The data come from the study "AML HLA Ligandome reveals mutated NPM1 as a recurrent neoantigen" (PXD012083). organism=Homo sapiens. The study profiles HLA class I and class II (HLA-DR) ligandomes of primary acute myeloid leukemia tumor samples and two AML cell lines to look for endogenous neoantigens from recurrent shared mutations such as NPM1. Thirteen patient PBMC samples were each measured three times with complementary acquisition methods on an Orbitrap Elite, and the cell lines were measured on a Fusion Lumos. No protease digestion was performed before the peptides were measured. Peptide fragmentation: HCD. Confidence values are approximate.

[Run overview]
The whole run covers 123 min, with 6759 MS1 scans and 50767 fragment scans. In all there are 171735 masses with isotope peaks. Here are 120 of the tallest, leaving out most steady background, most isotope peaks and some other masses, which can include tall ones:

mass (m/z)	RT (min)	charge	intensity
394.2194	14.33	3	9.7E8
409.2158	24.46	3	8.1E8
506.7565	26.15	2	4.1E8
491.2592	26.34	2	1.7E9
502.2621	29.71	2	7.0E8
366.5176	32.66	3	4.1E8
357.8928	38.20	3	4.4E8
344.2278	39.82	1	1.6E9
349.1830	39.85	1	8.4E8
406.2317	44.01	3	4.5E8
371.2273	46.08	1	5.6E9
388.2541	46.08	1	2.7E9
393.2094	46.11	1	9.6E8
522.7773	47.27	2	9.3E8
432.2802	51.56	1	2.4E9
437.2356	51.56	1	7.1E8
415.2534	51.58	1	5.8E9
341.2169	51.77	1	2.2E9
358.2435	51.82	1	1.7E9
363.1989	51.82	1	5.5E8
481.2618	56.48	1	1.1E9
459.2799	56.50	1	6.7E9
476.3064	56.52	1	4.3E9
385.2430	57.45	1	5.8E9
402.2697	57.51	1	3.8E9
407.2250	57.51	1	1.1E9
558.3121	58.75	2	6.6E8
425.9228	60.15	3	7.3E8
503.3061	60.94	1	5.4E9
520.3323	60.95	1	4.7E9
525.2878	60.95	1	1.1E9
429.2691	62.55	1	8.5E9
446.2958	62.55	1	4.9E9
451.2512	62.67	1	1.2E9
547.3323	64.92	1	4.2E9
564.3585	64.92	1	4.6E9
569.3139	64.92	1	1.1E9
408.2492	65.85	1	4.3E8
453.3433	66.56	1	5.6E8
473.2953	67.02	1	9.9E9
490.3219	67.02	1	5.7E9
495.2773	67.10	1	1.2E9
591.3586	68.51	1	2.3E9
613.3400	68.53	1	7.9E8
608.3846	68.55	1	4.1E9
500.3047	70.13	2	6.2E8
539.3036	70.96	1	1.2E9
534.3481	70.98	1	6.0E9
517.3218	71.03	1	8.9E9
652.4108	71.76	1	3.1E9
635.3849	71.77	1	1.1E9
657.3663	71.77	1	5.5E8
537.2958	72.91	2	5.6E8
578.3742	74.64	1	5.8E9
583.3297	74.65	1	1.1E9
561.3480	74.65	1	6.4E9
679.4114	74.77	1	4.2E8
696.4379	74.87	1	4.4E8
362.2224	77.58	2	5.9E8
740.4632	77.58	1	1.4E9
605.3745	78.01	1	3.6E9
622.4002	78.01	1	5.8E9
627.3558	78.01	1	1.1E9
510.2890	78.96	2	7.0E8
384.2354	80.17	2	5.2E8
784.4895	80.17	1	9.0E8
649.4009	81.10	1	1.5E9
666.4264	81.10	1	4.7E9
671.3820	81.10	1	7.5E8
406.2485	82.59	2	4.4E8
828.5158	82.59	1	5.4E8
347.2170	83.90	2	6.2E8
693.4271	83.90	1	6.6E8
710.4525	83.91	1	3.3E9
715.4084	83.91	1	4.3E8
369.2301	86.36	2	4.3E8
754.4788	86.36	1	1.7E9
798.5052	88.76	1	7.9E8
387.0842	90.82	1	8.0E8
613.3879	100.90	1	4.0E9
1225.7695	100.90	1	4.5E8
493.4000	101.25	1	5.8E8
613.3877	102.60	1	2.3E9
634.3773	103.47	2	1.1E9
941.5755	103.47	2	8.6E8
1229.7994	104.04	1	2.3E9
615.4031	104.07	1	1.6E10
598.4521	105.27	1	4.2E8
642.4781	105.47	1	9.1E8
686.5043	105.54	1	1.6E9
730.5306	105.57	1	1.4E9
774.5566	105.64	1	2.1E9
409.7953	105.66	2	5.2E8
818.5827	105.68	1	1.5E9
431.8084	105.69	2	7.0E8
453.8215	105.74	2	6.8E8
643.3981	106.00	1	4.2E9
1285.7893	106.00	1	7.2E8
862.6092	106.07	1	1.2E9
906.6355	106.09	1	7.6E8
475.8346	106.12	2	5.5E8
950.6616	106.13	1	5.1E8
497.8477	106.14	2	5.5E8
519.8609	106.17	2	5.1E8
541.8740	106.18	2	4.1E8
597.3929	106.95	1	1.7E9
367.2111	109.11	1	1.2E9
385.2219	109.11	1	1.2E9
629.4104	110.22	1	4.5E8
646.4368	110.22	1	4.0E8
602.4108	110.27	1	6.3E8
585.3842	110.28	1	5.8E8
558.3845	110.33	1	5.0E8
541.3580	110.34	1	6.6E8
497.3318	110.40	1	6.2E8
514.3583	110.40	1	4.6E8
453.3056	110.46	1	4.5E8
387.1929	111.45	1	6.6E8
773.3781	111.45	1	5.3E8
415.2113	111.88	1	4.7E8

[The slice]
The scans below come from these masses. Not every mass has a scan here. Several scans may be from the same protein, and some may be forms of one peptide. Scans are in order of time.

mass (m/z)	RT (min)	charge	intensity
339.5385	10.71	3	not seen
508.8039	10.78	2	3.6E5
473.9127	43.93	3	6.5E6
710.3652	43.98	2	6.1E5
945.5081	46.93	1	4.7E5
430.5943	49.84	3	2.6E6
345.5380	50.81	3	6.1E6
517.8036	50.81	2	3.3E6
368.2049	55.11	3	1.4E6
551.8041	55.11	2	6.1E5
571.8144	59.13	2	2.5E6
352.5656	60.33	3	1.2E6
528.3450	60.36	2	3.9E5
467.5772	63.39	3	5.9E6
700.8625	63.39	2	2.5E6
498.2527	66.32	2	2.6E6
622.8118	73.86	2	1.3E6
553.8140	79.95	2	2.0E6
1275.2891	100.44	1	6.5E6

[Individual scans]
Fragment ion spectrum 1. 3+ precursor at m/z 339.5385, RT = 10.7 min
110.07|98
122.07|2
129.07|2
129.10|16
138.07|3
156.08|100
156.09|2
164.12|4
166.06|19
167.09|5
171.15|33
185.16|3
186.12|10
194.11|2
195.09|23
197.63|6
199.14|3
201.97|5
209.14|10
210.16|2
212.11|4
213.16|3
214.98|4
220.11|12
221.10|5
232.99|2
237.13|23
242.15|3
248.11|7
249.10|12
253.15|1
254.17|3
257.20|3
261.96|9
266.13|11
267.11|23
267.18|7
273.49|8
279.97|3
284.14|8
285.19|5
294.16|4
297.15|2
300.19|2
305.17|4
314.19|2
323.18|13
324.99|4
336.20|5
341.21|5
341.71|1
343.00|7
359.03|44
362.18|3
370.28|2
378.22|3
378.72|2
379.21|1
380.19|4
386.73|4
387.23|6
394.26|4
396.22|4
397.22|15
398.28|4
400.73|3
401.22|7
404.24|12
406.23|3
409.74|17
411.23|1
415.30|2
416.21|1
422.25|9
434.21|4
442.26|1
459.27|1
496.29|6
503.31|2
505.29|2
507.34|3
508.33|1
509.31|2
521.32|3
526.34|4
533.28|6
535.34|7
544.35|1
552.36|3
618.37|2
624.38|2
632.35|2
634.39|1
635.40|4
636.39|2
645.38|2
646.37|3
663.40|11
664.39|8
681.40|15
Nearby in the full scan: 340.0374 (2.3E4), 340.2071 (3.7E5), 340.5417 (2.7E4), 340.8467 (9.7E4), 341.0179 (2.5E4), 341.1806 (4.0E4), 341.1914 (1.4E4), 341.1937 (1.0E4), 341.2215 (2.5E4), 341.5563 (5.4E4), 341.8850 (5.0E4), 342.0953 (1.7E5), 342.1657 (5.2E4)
Proposed peptides:
1. VVHGKVLQH	0.99
Peak labels: 156.08 -> y1+ | 284.14 -> y2+ | 397.22 -> y3+ | 496.29 -> y4+ | 624.38 -> y5+ | 681.40 -> y6+ | 409.74 -> y7++ | 273.49 -> y7+++ | 459.27 -> y8++ | 199.14 -> b2+ | 336.20 -> b3+ | 521.32 -> b5+ | 138.07 -> y1-H2O+ | 266.13 -> y2-H2O+ | 267.11 -> y2-NH3+ | 379.21 -> y3-H2O+ | 401.22 -> y7-NH3++ | 503.31 -> b5-H2O+ | 171.15 -> a2+ | 167.09 -> internal HG-CO | 185.16 -> internal VL-CO | 186.12 -> internal GK | 195.09 -> internal HG | 209.14 -> internal VH-CO | 213.16 -> internal VL | 237.13 -> internal VH | 242.15 -> internal LQ | 285.19 -> internal GKV | 294.16 -> internal VHG | 323.18 -> internal HGK | 398.28 -> internal GKVL | 422.25 -> internal VHGK | 110.07 -> H immonium

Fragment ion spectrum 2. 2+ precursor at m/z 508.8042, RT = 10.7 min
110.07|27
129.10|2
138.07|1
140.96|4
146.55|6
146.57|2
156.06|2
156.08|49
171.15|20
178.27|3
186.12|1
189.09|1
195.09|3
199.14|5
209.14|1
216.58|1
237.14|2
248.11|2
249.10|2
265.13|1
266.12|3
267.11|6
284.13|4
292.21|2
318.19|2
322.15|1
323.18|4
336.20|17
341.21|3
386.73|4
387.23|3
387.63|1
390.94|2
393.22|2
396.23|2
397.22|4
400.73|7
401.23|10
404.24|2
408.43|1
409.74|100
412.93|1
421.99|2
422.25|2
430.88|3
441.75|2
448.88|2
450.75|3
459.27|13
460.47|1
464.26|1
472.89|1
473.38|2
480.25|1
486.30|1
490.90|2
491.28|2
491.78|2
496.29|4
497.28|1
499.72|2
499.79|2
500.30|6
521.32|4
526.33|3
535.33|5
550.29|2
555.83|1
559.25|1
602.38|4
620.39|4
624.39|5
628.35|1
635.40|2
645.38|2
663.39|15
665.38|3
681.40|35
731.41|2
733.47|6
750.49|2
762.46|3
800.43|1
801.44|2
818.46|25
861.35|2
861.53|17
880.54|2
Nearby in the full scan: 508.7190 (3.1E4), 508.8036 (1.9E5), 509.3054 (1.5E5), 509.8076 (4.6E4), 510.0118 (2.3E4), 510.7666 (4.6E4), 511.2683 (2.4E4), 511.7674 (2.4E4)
The same neutral mass as scan 1, at another charge and at about the same time. Shared peaks include scan 1's y1+, y2+, y3+, y4+, y5+, y6+, y7++ and y8++.
Proposed peptides:
1. VVHGKVLQH	0.99
Peak labels: 156.08 -> y1+ | 284.13 -> y2+ | 397.22 -> y3+ | 496.29 -> y4+ | 624.39 -> y5+ | 681.40 -> y6+ | 341.21 -> y6++ | 818.46 -> y7+ | 409.74 -> y7++ | 459.27 -> y8++ | 199.14 -> b2+ | 336.20 -> b3+ | 393.22 -> b4+ | 521.32 -> b5+ | 620.39 -> b6+ | 733.47 -> b7+ | 861.53 -> b8+ | 138.07 -> y1-H2O+ | 266.12 -> y2-H2O+ | 267.11 -> y2-NH3+ | 801.44 -> y7-NH3+ | 401.23 -> y7-NH3++ | 450.75 -> y8-NH3++ | 318.19 -> b3-H2O+ | 602.38 -> b6-H2O+ | 171.15 -> a2+ | 499.79 -> precursor-H2O++ | 186.12 -> internal GK | 195.09 -> internal HG | 209.14 -> internal VH-CO | 237.14 -> internal VH | 323.18 -> internal HGK | 422.25 -> internal VHGK | 110.07 -> H immonium

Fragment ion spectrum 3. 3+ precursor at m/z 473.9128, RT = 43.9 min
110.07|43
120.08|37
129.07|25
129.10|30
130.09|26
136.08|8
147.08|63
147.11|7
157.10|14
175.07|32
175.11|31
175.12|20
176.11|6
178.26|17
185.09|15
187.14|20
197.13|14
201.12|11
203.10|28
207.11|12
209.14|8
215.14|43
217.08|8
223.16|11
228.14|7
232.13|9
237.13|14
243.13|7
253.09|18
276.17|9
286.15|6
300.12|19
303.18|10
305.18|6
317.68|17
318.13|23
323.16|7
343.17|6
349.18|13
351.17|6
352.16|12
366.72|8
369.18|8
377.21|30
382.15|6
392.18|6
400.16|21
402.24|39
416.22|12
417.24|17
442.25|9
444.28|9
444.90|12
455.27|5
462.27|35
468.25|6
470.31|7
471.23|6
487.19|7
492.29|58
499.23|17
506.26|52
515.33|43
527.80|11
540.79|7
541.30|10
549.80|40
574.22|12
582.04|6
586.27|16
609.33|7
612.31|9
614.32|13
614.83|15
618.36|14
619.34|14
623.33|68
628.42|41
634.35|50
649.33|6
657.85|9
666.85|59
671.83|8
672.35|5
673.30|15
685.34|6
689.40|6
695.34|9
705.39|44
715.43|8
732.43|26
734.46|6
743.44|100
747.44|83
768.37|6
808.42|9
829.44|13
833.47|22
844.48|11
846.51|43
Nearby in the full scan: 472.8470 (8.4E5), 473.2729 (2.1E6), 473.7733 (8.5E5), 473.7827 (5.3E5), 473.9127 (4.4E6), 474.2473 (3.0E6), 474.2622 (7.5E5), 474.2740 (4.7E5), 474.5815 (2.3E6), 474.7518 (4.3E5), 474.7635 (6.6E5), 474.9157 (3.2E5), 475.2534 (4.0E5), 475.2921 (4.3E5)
Proposed peptides:
1. SSFDHVIKETTR	0.99
Peak labels: 175.12 -> y1+ | 276.17 -> y2+ | 377.21 -> y3+ | 506.26 -> y4+ | 634.35 -> y5+ | 317.68 -> y5++ | 747.44 -> y6+ | 846.51 -> y7+ | 492.29 -> y8++ | 549.80 -> y9++ | 623.33 -> y10++ | 666.85 -> y11++ | 444.90 -> y11+++ | 175.07 -> b2+ | 574.22 -> b5+ | 673.30 -> b6+ | 540.79 -> y9-H2O++ | 614.32 -> y10-H2O++ | 657.85 -> y11-H2O++ | 768.37 -> b7-H2O+ | 147.08 -> a2+ | 185.09 -> internal TT-H2O | 203.10 -> internal TT | 209.14 -> internal HV-CO | 237.13 -> internal HV | 253.09 -> internal DH | 352.16 -> internal DHV | 400.16 -> internal FDH | 487.19 -> internal SFDH | 499.23 -> internal FDHV | 110.07 -> H immonium | 120.08 -> F immonium | 614.83 -> y10-H2O++ isotope

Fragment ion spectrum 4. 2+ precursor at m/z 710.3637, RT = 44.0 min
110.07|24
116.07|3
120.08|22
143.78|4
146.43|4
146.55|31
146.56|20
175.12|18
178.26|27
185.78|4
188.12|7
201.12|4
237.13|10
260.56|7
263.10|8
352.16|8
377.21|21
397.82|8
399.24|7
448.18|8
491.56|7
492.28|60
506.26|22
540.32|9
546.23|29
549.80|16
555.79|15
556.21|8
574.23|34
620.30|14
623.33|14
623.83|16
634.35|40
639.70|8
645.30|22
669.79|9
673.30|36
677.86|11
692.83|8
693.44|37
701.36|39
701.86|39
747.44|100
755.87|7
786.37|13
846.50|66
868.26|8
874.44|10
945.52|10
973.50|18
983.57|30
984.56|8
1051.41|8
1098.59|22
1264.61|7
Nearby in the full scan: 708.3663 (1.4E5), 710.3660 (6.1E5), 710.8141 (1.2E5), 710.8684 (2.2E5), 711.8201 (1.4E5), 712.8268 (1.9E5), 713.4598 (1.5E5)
The same neutral mass as scan 3, at another charge and at about the same time. The peaks in common include that scan's y3+, y4+, y5+, y6+, y7+, y8++, y9++ and y10++.
Proposed peptides:
1. SSFDHVIKETTR	0.99
Peak labels: 175.12 -> y1+ | 377.21 -> y3+ | 506.26 -> y4+ | 634.35 -> y5+ | 747.44 -> y6+ | 846.50 -> y7+ | 983.57 -> y8+ | 492.28 -> y8++ | 1098.59 -> y9+ | 549.80 -> y9++ | 623.33 -> y10++ | 574.23 -> b5+ | 673.30 -> b6+ | 786.37 -> b7+ | 556.21 -> b5-H2O+ | 546.23 -> a5+ | 645.30 -> a6+ | 701.36 -> precursor-H2O++ | 237.13 -> internal HV | 263.10 -> internal FD | 352.16 -> internal DHV | 110.07 -> H immonium | 120.08 -> F immonium | 623.83 -> y10++ isotope | 701.86 -> precursor-H2O++ isotope

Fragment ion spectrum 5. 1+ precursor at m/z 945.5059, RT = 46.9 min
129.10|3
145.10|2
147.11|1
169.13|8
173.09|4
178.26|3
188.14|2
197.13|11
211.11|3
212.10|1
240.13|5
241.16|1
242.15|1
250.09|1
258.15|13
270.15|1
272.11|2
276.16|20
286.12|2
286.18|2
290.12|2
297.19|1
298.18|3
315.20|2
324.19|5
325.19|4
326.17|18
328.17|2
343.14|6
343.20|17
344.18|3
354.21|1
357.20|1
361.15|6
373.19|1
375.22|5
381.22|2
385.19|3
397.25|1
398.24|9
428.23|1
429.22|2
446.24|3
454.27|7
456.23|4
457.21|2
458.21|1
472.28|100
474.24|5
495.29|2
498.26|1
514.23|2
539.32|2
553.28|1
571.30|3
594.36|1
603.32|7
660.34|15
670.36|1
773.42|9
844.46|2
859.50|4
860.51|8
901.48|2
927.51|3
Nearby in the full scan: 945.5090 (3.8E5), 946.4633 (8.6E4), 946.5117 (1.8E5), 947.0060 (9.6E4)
Proposed peptides:
1. TAIGMPVEK	0.99
Peak labels: 147.11 -> y1+ | 276.16 -> y2+ | 375.22 -> y3+ | 472.28 -> y4+ | 603.32 -> y5+ | 660.34 -> y6+ | 773.42 -> y7+ | 844.46 -> y8+ | 173.09 -> b2+ | 286.18 -> b3+ | 343.20 -> b4+ | 474.24 -> b5+ | 571.30 -> b6+ | 670.36 -> b7+ | 129.10 -> y1-H2O+ | 258.15 -> y2-H2O+ | 454.27 -> y4-H2O+ | 325.19 -> b4-H2O+ | 456.23 -> b5-H2O+ | 553.28 -> b6-H2O+ | 145.10 -> a2+ | 315.20 -> a4+ | 446.24 -> a5+ | 927.51 -> precursor-H2O+ | 169.13 -> internal PV-CO | 197.13 -> internal PV | 242.15 -> internal AIG | 286.12 -> internal GMP | 326.17 -> internal PVE | 328.17 -> internal MPV | 373.19 -> internal AIGM | 385.19 -> internal GMPV | 457.21 -> internal MPVE

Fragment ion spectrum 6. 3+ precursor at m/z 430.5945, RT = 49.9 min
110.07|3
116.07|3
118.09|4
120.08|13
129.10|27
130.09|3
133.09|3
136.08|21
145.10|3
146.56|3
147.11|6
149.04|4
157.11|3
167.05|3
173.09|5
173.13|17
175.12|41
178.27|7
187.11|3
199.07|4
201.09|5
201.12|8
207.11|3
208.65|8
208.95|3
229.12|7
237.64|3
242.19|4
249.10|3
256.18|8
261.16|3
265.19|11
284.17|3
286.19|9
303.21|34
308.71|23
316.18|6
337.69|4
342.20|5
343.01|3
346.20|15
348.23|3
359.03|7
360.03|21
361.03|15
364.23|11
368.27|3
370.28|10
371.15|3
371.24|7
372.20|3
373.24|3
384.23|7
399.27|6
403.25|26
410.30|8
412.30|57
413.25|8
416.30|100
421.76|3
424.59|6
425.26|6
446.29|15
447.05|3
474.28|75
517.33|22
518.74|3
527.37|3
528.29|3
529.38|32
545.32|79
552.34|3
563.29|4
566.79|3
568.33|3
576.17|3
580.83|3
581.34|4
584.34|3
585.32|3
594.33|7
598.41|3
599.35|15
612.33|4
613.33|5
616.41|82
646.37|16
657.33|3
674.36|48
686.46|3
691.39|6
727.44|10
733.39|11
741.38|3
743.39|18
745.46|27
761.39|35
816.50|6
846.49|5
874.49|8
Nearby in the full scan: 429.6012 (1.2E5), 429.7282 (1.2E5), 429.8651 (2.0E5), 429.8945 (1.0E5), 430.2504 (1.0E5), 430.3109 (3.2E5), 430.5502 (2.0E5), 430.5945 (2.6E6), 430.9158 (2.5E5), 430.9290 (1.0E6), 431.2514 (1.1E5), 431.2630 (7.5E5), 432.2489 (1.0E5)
Proposed peptides:
1. RVFAAESIIKR	0.99
Peak labels: 175.12 -> y1+ | 303.21 -> y2+ | 416.30 -> y3+ | 208.65 -> y3++ | 529.38 -> y4+ | 265.19 -> y4++ | 616.41 -> y5+ | 308.71 -> y5++ | 745.46 -> y6+ | 816.50 -> y7+ | 256.18 -> b2+ | 403.25 -> b3+ | 474.28 -> b4+ | 237.64 -> b4++ | 545.32 -> b5+ | 674.36 -> b6+ | 337.69 -> b6++ | 761.39 -> b7+ | 157.11 -> y1-H2O+ | 286.19 -> y2-NH3+ | 399.27 -> y3-NH3+ | 598.41 -> y5-H2O+ | 727.44 -> y6-H2O+ | 364.23 -> y6-H2O++ | 120.08 -> b2-NH3++ | 528.29 -> b5-NH3+ | 657.33 -> b6-NH3+ | 743.39 -> b7-H2O+ | 372.20 -> b7-H2O++ | 446.29 -> a4+ | 517.33 -> a5+ | 646.37 -> a6+ | 424.59 -> precursor-H2O+++ | 173.09 -> internal AE-CO | 173.13 -> internal SI-CO | 201.09 -> internal AE | 201.12 -> internal SI | 242.19 -> internal IK

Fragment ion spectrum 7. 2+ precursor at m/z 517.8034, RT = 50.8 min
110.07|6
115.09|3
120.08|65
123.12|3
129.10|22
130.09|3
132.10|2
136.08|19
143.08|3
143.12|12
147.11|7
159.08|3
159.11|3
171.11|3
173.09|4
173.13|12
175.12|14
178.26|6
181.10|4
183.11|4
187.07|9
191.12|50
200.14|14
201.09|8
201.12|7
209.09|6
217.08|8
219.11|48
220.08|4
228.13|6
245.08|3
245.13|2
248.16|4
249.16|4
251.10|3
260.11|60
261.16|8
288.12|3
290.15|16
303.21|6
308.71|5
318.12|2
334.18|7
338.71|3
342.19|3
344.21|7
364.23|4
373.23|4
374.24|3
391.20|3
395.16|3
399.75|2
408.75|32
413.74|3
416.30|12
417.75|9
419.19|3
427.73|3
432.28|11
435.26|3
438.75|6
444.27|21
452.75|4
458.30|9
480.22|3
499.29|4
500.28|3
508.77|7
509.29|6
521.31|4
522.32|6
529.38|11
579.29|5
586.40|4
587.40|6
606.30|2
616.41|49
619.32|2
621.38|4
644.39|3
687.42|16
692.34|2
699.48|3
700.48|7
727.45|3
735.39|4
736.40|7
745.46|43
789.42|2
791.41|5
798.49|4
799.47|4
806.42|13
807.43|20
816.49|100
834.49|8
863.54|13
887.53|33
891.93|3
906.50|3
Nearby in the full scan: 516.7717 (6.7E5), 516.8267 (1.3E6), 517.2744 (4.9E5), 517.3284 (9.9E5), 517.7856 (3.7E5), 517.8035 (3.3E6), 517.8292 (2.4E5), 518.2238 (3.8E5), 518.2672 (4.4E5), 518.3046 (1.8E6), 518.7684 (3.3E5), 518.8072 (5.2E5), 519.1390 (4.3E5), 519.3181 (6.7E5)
Against scan 6, this peptide measures about 255.17 Da lighter. The peaks in common include that scan's y1+, y2+, y3+, y4+, y5+, y5++, y6+ and y7+. Shifted by that mass: scan 6's b4+ to 219.11 (b2+ here), b5+ to 290.15 (b3+ here), b6+ to 419.19 (b4+ here).
Proposed peptides:
1. FAAESIIKR	0.99
Peak labels: 175.12 -> y1+ | 303.21 -> y2+ | 416.30 -> y3+ | 529.38 -> y4+ | 616.41 -> y5+ | 308.71 -> y5++ | 745.46 -> y6+ | 373.23 -> y6++ | 816.49 -> y7+ | 408.75 -> y7++ | 887.53 -> y8+ | 444.27 -> y8++ | 219.11 -> b2+ | 290.15 -> b3+ | 419.19 -> b4+ | 727.45 -> y6-H2O+ | 364.23 -> y6-H2O++ | 798.49 -> y7-H2O+ | 799.47 -> y7-NH3+ | 399.75 -> y7-H2O++ | 435.26 -> y8-H2O++ | 191.12 -> a2+ | 391.20 -> a4+ | 509.29 -> precursor-NH3++ | 115.09 -> internal AA-CO | 143.08 -> internal AA | 173.09 -> internal AE-CO | 173.13 -> internal SI-CO | 183.11 -> internal SI-H2O | 201.09 -> internal AE | 201.12 -> internal SI | 217.08 -> internal ES | 288.12 -> internal AES | 120.08 -> F immonium

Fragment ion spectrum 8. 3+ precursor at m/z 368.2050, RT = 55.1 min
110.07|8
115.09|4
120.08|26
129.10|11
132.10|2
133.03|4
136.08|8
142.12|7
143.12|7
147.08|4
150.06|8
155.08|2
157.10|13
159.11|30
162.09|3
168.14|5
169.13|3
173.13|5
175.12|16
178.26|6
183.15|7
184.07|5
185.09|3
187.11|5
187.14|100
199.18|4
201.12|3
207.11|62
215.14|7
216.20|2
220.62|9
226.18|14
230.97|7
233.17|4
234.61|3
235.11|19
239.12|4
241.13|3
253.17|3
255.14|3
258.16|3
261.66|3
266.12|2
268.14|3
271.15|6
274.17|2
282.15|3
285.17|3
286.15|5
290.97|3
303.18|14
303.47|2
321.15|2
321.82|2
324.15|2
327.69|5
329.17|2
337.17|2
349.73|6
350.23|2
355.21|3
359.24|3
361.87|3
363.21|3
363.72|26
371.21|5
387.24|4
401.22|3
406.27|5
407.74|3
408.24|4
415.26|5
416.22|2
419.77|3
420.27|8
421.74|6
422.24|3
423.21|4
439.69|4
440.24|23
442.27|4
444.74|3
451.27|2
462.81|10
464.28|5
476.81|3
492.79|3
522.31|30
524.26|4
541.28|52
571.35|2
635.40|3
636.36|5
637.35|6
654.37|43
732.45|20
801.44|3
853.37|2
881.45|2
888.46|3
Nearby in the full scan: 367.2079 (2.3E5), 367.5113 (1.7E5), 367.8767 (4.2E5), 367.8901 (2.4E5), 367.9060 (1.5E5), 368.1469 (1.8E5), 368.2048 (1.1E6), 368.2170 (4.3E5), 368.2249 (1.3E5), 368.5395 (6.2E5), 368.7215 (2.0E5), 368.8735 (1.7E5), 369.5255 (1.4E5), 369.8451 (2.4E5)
Proposed peptides:
1. TLSFLTHQR	0.99
Peak labels: 175.12 -> y1+ | 303.18 -> y2+ | 440.24 -> y3+ | 220.62 -> y3++ | 541.28 -> y4+ | 271.15 -> y4++ | 654.37 -> y5+ | 327.69 -> y5++ | 801.44 -> y6+ | 401.22 -> y6++ | 888.46 -> y7+ | 444.74 -> y7++ | 215.14 -> b2+ | 285.17 -> y2-H2O+ | 286.15 -> y2-NH3+ | 423.21 -> y3-NH3+ | 524.26 -> y4-NH3+ | 636.36 -> y5-H2O+ | 187.14 -> a2+ | 173.13 -> internal LS-CO | 201.12 -> internal LS | 207.11 -> internal SF-CO | 235.11 -> internal SF | 239.12 -> internal TH | 266.12 -> internal HQ | 110.07 -> H immonium | 120.08 -> F immonium

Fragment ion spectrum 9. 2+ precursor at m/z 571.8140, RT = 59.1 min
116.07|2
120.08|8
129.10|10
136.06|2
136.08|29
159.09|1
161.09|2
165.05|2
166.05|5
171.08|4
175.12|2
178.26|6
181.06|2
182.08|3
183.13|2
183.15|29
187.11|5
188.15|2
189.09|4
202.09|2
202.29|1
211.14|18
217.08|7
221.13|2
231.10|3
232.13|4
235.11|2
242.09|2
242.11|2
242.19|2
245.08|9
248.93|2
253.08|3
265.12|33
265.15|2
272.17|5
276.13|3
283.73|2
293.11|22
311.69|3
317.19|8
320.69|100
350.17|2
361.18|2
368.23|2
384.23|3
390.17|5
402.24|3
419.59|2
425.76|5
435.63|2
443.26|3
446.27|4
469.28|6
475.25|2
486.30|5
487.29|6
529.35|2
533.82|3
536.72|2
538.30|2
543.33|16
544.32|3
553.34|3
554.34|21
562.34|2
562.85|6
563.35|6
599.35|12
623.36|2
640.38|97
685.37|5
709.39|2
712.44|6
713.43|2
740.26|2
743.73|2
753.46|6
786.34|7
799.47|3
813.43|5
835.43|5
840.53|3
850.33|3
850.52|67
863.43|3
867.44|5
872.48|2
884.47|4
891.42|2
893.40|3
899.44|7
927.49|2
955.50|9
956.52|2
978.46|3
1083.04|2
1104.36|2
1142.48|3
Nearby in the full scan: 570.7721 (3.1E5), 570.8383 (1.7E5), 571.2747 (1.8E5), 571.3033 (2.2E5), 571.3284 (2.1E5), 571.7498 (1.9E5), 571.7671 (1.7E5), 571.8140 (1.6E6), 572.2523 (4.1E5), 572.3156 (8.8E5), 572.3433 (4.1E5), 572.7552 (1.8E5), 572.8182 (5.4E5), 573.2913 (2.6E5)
Proposed peptides:
1. YEPLPPTIGR	0.99
Peak labels: 175.12 -> y1+ | 446.27 -> y4+ | 543.33 -> y5+ | 272.17 -> y5++ | 640.38 -> y6+ | 320.69 -> y6++ | 753.46 -> y7+ | 850.52 -> y8+ | 425.76 -> y8++ | 293.11 -> b2+ | 390.17 -> b3+ | 623.36 -> y6-NH3+ | 311.69 -> y6-H2O++ | 368.23 -> y7-H2O++ | 265.12 -> a2+ | 183.15 -> internal PL-CO | 211.14 -> internal PL | 136.08 -> Y immonium

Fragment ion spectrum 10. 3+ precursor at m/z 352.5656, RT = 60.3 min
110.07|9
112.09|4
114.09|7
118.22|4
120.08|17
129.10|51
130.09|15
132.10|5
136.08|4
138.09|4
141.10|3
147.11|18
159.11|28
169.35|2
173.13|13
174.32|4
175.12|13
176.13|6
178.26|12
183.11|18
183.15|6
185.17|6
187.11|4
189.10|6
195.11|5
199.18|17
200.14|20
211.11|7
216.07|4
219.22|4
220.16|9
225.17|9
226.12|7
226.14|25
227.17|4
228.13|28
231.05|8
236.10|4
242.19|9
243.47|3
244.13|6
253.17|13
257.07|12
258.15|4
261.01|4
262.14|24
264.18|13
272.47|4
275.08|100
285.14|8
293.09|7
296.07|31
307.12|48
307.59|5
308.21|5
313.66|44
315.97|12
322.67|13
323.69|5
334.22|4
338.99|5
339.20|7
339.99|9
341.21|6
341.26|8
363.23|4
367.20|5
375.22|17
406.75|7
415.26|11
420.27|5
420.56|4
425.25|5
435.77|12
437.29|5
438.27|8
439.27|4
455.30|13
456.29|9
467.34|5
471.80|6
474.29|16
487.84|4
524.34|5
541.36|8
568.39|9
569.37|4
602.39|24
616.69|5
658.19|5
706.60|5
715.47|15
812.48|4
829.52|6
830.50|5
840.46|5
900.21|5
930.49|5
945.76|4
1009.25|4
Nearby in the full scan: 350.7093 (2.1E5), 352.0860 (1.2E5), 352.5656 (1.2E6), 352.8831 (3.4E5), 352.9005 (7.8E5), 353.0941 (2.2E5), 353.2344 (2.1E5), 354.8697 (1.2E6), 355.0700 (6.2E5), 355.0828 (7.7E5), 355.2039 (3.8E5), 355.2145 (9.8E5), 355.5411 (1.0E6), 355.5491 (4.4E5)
Proposed peptides:
1. ILNLKVIDK	0.99
Peak labels: 147.11 -> y1+ | 262.14 -> y2+ | 375.22 -> y3+ | 474.29 -> y4+ | 602.39 -> y5+ | 715.47 -> y6+ | 829.52 -> y7+ | 415.26 -> y7++ | 471.80 -> y8++ | 227.17 -> b2+ | 341.21 -> b3+ | 455.30 -> b8++ | 129.10 -> y1-H2O+ | 130.09 -> y1-NH3+ | 244.13 -> y2-H2O+ | 456.29 -> y4-H2O+ | 812.48 -> y7-NH3+ | 406.75 -> y7-NH3++ | 199.18 -> a2+ | 341.26 -> internal LKV

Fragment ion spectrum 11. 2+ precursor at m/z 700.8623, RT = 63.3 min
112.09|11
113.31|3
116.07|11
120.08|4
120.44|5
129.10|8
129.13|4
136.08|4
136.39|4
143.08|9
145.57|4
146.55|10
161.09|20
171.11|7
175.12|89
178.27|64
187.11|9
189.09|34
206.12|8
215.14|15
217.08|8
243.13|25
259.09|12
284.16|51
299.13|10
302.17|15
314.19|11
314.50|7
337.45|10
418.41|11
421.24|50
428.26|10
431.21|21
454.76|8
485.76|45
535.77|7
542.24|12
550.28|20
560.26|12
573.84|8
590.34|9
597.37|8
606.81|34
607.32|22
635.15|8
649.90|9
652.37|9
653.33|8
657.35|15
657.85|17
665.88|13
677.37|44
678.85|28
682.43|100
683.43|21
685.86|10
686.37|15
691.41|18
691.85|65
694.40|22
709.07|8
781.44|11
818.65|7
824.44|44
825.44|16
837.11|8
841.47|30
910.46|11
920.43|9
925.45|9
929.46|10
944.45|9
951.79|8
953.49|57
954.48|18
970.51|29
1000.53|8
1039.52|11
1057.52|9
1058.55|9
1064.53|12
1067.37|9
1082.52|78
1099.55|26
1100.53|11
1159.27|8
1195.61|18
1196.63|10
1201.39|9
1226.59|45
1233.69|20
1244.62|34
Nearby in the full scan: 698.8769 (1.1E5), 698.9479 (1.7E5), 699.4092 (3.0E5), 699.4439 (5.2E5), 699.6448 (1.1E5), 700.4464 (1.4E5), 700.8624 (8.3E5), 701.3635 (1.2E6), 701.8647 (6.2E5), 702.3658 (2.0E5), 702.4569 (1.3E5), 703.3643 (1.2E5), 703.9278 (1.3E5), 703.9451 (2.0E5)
Proposed peptides:
1. STIEEFSYIRR	0.99
Peak labels: 175.12 -> y1+ | 694.40 -> y5+ | 841.47 -> y6+ | 421.24 -> y6++ | 970.51 -> y7+ | 485.76 -> y7++ | 1099.55 -> y8+ | 550.28 -> y8++ | 606.81 -> y9++ | 657.35 -> y10++ | 189.09 -> b2+ | 302.17 -> b3+ | 431.21 -> b4+ | 560.26 -> b5+ | 1226.59 -> b10+ | 314.19 -> y2-NH3+ | 590.34 -> y4-NH3+ | 677.37 -> y5-NH3+ | 824.44 -> y6-NH3+ | 953.49 -> y7-NH3+ | 1082.52 -> y8-NH3+ | 1195.61 -> y9-NH3+ | 284.16 -> b3-H2O+ | 542.24 -> b5-H2O+ | 161.09 -> a2+ | 691.85 -> precursor-H2O++ | 215.14 -> internal TI | 243.13 -> internal IE | 259.09 -> internal EE | 112.09 -> R-NH3 immonium | 120.08 -> F immonium | 136.08 -> Y immonium | 657.85 -> y10++ isotope

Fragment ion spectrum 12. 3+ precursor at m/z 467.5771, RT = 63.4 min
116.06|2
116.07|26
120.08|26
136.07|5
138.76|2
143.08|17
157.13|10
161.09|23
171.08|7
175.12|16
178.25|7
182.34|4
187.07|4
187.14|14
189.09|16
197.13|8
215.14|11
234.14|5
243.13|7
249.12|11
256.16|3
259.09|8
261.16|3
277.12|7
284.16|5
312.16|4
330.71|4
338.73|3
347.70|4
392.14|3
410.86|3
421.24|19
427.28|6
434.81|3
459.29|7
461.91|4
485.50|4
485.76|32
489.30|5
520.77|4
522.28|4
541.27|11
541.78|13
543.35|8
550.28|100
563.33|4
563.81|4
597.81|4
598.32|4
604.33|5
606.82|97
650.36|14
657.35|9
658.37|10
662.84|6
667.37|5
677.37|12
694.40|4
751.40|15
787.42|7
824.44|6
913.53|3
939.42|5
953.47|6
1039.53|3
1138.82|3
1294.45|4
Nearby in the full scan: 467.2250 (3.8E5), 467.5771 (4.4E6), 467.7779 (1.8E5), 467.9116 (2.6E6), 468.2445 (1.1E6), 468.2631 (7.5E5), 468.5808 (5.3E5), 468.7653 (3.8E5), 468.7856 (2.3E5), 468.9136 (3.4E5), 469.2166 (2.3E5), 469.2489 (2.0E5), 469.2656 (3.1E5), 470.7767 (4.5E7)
The same neutral mass as scan 11, at another charge and at about the same time. Shared peaks include that scan's b2+, y1+, y5+, y6++, y7++, y8++, y9++ and y10++.
Proposed peptides:
1. STIEEFSYIRR	0.99
Peak labels: 175.12 -> y1+ | 694.40 -> y5+ | 347.70 -> y5++ | 421.24 -> y6++ | 485.76 -> y7++ | 550.28 -> y8++ | 606.82 -> y9++ | 657.35 -> y10++ | 189.09 -> b2+ | 427.28 -> y3-NH3+ | 677.37 -> y5-NH3+ | 824.44 -> y6-NH3+ | 541.27 -> y8-H2O++ | 171.08 -> b2-H2O+ | 284.16 -> b3-H2O+ | 939.42 -> b8-H2O+ | 161.09 -> a2+ | 461.91 -> precursor-NH3+++ | 187.14 -> internal TI-CO | 197.13 -> internal TI-H2O | 215.14 -> internal TI | 243.13 -> internal IE | 249.12 -> internal EF-CO | 259.09 -> internal EE | 277.12 -> internal EF | 120.08 -> F immonium | 136.07 -> Y immonium | 541.78 -> y8-H2O++ isotope

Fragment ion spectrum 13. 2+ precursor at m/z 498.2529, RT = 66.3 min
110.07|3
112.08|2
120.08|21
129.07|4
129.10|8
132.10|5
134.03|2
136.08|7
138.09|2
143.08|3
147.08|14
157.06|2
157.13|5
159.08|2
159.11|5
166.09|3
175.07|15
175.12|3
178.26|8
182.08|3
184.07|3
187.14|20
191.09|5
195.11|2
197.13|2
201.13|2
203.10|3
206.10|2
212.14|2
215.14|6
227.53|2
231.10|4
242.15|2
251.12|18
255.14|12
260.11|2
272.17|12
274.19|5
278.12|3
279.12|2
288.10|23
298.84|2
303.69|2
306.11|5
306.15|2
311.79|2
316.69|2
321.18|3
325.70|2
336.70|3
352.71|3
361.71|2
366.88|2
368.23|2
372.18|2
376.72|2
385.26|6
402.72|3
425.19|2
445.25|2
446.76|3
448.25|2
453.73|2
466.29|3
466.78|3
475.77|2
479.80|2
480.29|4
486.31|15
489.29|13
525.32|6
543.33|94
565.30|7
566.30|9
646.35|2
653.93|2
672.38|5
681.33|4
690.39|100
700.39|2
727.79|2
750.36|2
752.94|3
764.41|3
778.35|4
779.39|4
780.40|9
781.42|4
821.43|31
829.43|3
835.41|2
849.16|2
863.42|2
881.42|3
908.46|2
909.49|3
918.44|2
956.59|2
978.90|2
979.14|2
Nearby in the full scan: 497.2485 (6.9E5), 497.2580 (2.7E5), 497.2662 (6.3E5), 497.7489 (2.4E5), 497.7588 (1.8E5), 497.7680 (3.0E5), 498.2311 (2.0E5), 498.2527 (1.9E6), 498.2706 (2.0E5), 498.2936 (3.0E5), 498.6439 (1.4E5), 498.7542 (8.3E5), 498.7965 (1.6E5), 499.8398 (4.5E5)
Proposed peptides:
1. SSMFGTLPR	0.99
Peak labels: 175.12 -> y1+ | 272.17 -> y2+ | 385.26 -> y3+ | 486.31 -> y4+ | 543.33 -> y5+ | 690.39 -> y6+ | 821.43 -> y7+ | 908.46 -> y8+ | 175.07 -> b2+ | 306.11 -> b3+ | 255.14 -> y2-NH3+ | 368.23 -> y3-NH3+ | 525.32 -> y5-H2O+ | 672.38 -> y6-H2O+ | 336.70 -> y6-H2O++ | 157.06 -> b2-H2O+ | 288.10 -> b3-H2O+ | 147.08 -> a2+ | 278.12 -> a3+ | 159.08 -> internal GT | 187.14 -> internal TL-CO | 197.13 -> internal TL-H2O | 215.14 -> internal TL | 251.12 -> internal MF-CO | 279.12 -> internal MF | 120.08 -> F immonium

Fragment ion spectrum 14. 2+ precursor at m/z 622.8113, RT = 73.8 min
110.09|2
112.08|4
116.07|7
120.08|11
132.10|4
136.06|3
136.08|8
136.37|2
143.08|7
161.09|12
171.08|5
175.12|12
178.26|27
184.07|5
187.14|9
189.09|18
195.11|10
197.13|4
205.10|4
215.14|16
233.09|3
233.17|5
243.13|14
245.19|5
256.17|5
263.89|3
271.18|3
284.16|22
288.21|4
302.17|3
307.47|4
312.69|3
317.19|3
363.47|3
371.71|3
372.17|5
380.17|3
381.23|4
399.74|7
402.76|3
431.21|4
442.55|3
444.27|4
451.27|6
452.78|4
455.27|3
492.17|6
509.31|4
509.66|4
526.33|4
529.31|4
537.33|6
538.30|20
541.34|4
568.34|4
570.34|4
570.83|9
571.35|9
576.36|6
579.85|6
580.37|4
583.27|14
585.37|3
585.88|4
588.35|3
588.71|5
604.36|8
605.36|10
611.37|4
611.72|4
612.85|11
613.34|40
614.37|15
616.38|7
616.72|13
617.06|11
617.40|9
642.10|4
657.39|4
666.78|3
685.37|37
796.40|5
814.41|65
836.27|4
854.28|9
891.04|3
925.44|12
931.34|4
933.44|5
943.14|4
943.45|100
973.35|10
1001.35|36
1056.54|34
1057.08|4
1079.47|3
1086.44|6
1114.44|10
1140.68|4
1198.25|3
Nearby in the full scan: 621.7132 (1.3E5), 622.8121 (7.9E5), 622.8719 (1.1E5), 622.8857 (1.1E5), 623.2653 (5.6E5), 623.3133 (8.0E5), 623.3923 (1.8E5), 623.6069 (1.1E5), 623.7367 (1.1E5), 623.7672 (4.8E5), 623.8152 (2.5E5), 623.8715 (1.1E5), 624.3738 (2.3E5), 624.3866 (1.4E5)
Compared with scan 12, the neutral mass is about 156.10 Da lighter. The peaks in common include scan 12's b2+ and y1+. Moved by the same mass: that scan's y5+ to 538.30 (y4+ here).
Proposed peptides:
1. STIEEFSYIR	0.99
Peak labels: 175.12 -> y1+ | 288.21 -> y2+ | 451.27 -> y3+ | 538.30 -> y4+ | 685.37 -> y5+ | 814.41 -> y6+ | 943.45 -> y7+ | 1056.54 -> y8+ | 189.09 -> b2+ | 302.17 -> b3+ | 431.21 -> b4+ | 271.18 -> y2-NH3+ | 796.40 -> y6-H2O+ | 925.44 -> y7-H2O+ | 171.08 -> b2-H2O+ | 284.16 -> b3-H2O+ | 161.09 -> a2+ | 187.14 -> internal TI-CO | 197.13 -> internal TI-H2O | 215.14 -> internal TI | 243.13 -> internal IE | 372.17 -> internal IEE | 120.08 -> F immonium | 136.08 -> Y immonium

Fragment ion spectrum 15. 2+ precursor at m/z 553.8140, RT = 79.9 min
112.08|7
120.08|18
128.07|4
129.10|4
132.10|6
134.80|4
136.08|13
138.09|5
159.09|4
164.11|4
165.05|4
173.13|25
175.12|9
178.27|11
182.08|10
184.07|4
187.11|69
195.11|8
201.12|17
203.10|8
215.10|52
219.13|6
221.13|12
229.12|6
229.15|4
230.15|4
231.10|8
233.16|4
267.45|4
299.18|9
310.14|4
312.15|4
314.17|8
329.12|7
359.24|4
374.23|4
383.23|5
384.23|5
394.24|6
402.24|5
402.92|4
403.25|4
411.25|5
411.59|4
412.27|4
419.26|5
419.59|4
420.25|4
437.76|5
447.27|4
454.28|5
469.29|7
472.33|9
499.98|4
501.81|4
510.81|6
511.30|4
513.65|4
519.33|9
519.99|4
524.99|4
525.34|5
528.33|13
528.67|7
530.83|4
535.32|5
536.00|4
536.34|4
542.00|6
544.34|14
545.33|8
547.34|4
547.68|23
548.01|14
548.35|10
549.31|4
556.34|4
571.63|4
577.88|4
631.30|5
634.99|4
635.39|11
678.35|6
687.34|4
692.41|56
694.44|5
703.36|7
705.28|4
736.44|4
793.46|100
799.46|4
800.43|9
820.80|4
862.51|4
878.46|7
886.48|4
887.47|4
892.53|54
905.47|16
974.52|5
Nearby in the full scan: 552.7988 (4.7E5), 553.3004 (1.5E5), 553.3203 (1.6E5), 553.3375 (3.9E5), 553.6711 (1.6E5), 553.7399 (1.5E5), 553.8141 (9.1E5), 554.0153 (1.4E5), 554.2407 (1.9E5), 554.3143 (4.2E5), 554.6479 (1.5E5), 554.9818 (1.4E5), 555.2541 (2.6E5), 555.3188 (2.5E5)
Proposed peptides:
1. DVVTGYLALR	0.99
Peak labels: 175.12 -> y1+ | 359.24 -> y3+ | 472.33 -> y4+ | 635.39 -> y5+ | 692.41 -> y6+ | 793.46 -> y7+ | 892.53 -> y8+ | 215.10 -> b2+ | 314.17 -> b3+ | 437.76 -> y8-H2O++ | 187.11 -> a2+ | 173.13 -> internal VT-CO | 201.12 -> internal VT | 136.08 -> Y immonium

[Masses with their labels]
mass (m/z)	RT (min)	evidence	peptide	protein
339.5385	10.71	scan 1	VVHGKVLQH	MTCH2
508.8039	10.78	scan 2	VVHGKVLQH	MTCH2
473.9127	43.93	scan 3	SSFDHVIKETTR	MTCH2
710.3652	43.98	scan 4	SSFDHVIKETTR	MTCH2
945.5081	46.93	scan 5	TAIGMPVEK	MFSD10
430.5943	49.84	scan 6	RVFAAESIIKR	CBX6
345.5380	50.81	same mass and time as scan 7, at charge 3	FAAESIIKR	CBX6
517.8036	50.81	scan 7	FAAESIIKR	CBX6
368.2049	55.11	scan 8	TLSFLTHQR	MFSD10
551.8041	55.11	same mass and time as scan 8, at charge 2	TLSFLTHQR	MFSD10
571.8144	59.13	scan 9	YEPLPPTIGR	MTCH2
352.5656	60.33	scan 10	ILNLKVIDK	CBX6
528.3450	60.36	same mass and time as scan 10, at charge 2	ILNLKVIDK	CBX6
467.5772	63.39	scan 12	STIEEFSYIRR	INO80C
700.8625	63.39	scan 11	STIEEFSYIRR	INO80C
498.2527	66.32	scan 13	SSMFGTLPR	CYTIP
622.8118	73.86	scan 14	STIEEFSYIR	INO80C
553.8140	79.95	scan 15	DVVTGYLALR	INO80C
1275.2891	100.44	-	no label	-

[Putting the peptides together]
- Scans 1, 2, 3, 4 and 9: 3 peptides of Mitochondrial carrier homolog 2 (MTCH2, Q9Y6C9). These scans cover residues 32-41, 86-94 and 115-126 of its 303 residues.
- Scans 5 and 8: 2 peptides of Major facilitator superfamily domain-containing protein 10 (MFSD10, Q14728). These scans cover residues 73-81 and 292-300 of its 455 residues.
- Scans 6, 7 and 10: 3 peptides of Chromobox protein homolog 6 (CBX6, O95503). These scans cover residues 9-19 and 175-183 of its 412 residues.
- Scans 11, 12, 14 and 15: 3 peptides of INO80 complex subunit C (INO80C, Q6PI98). These scans cover residues 162-172 and 176-185 of its 192 residues.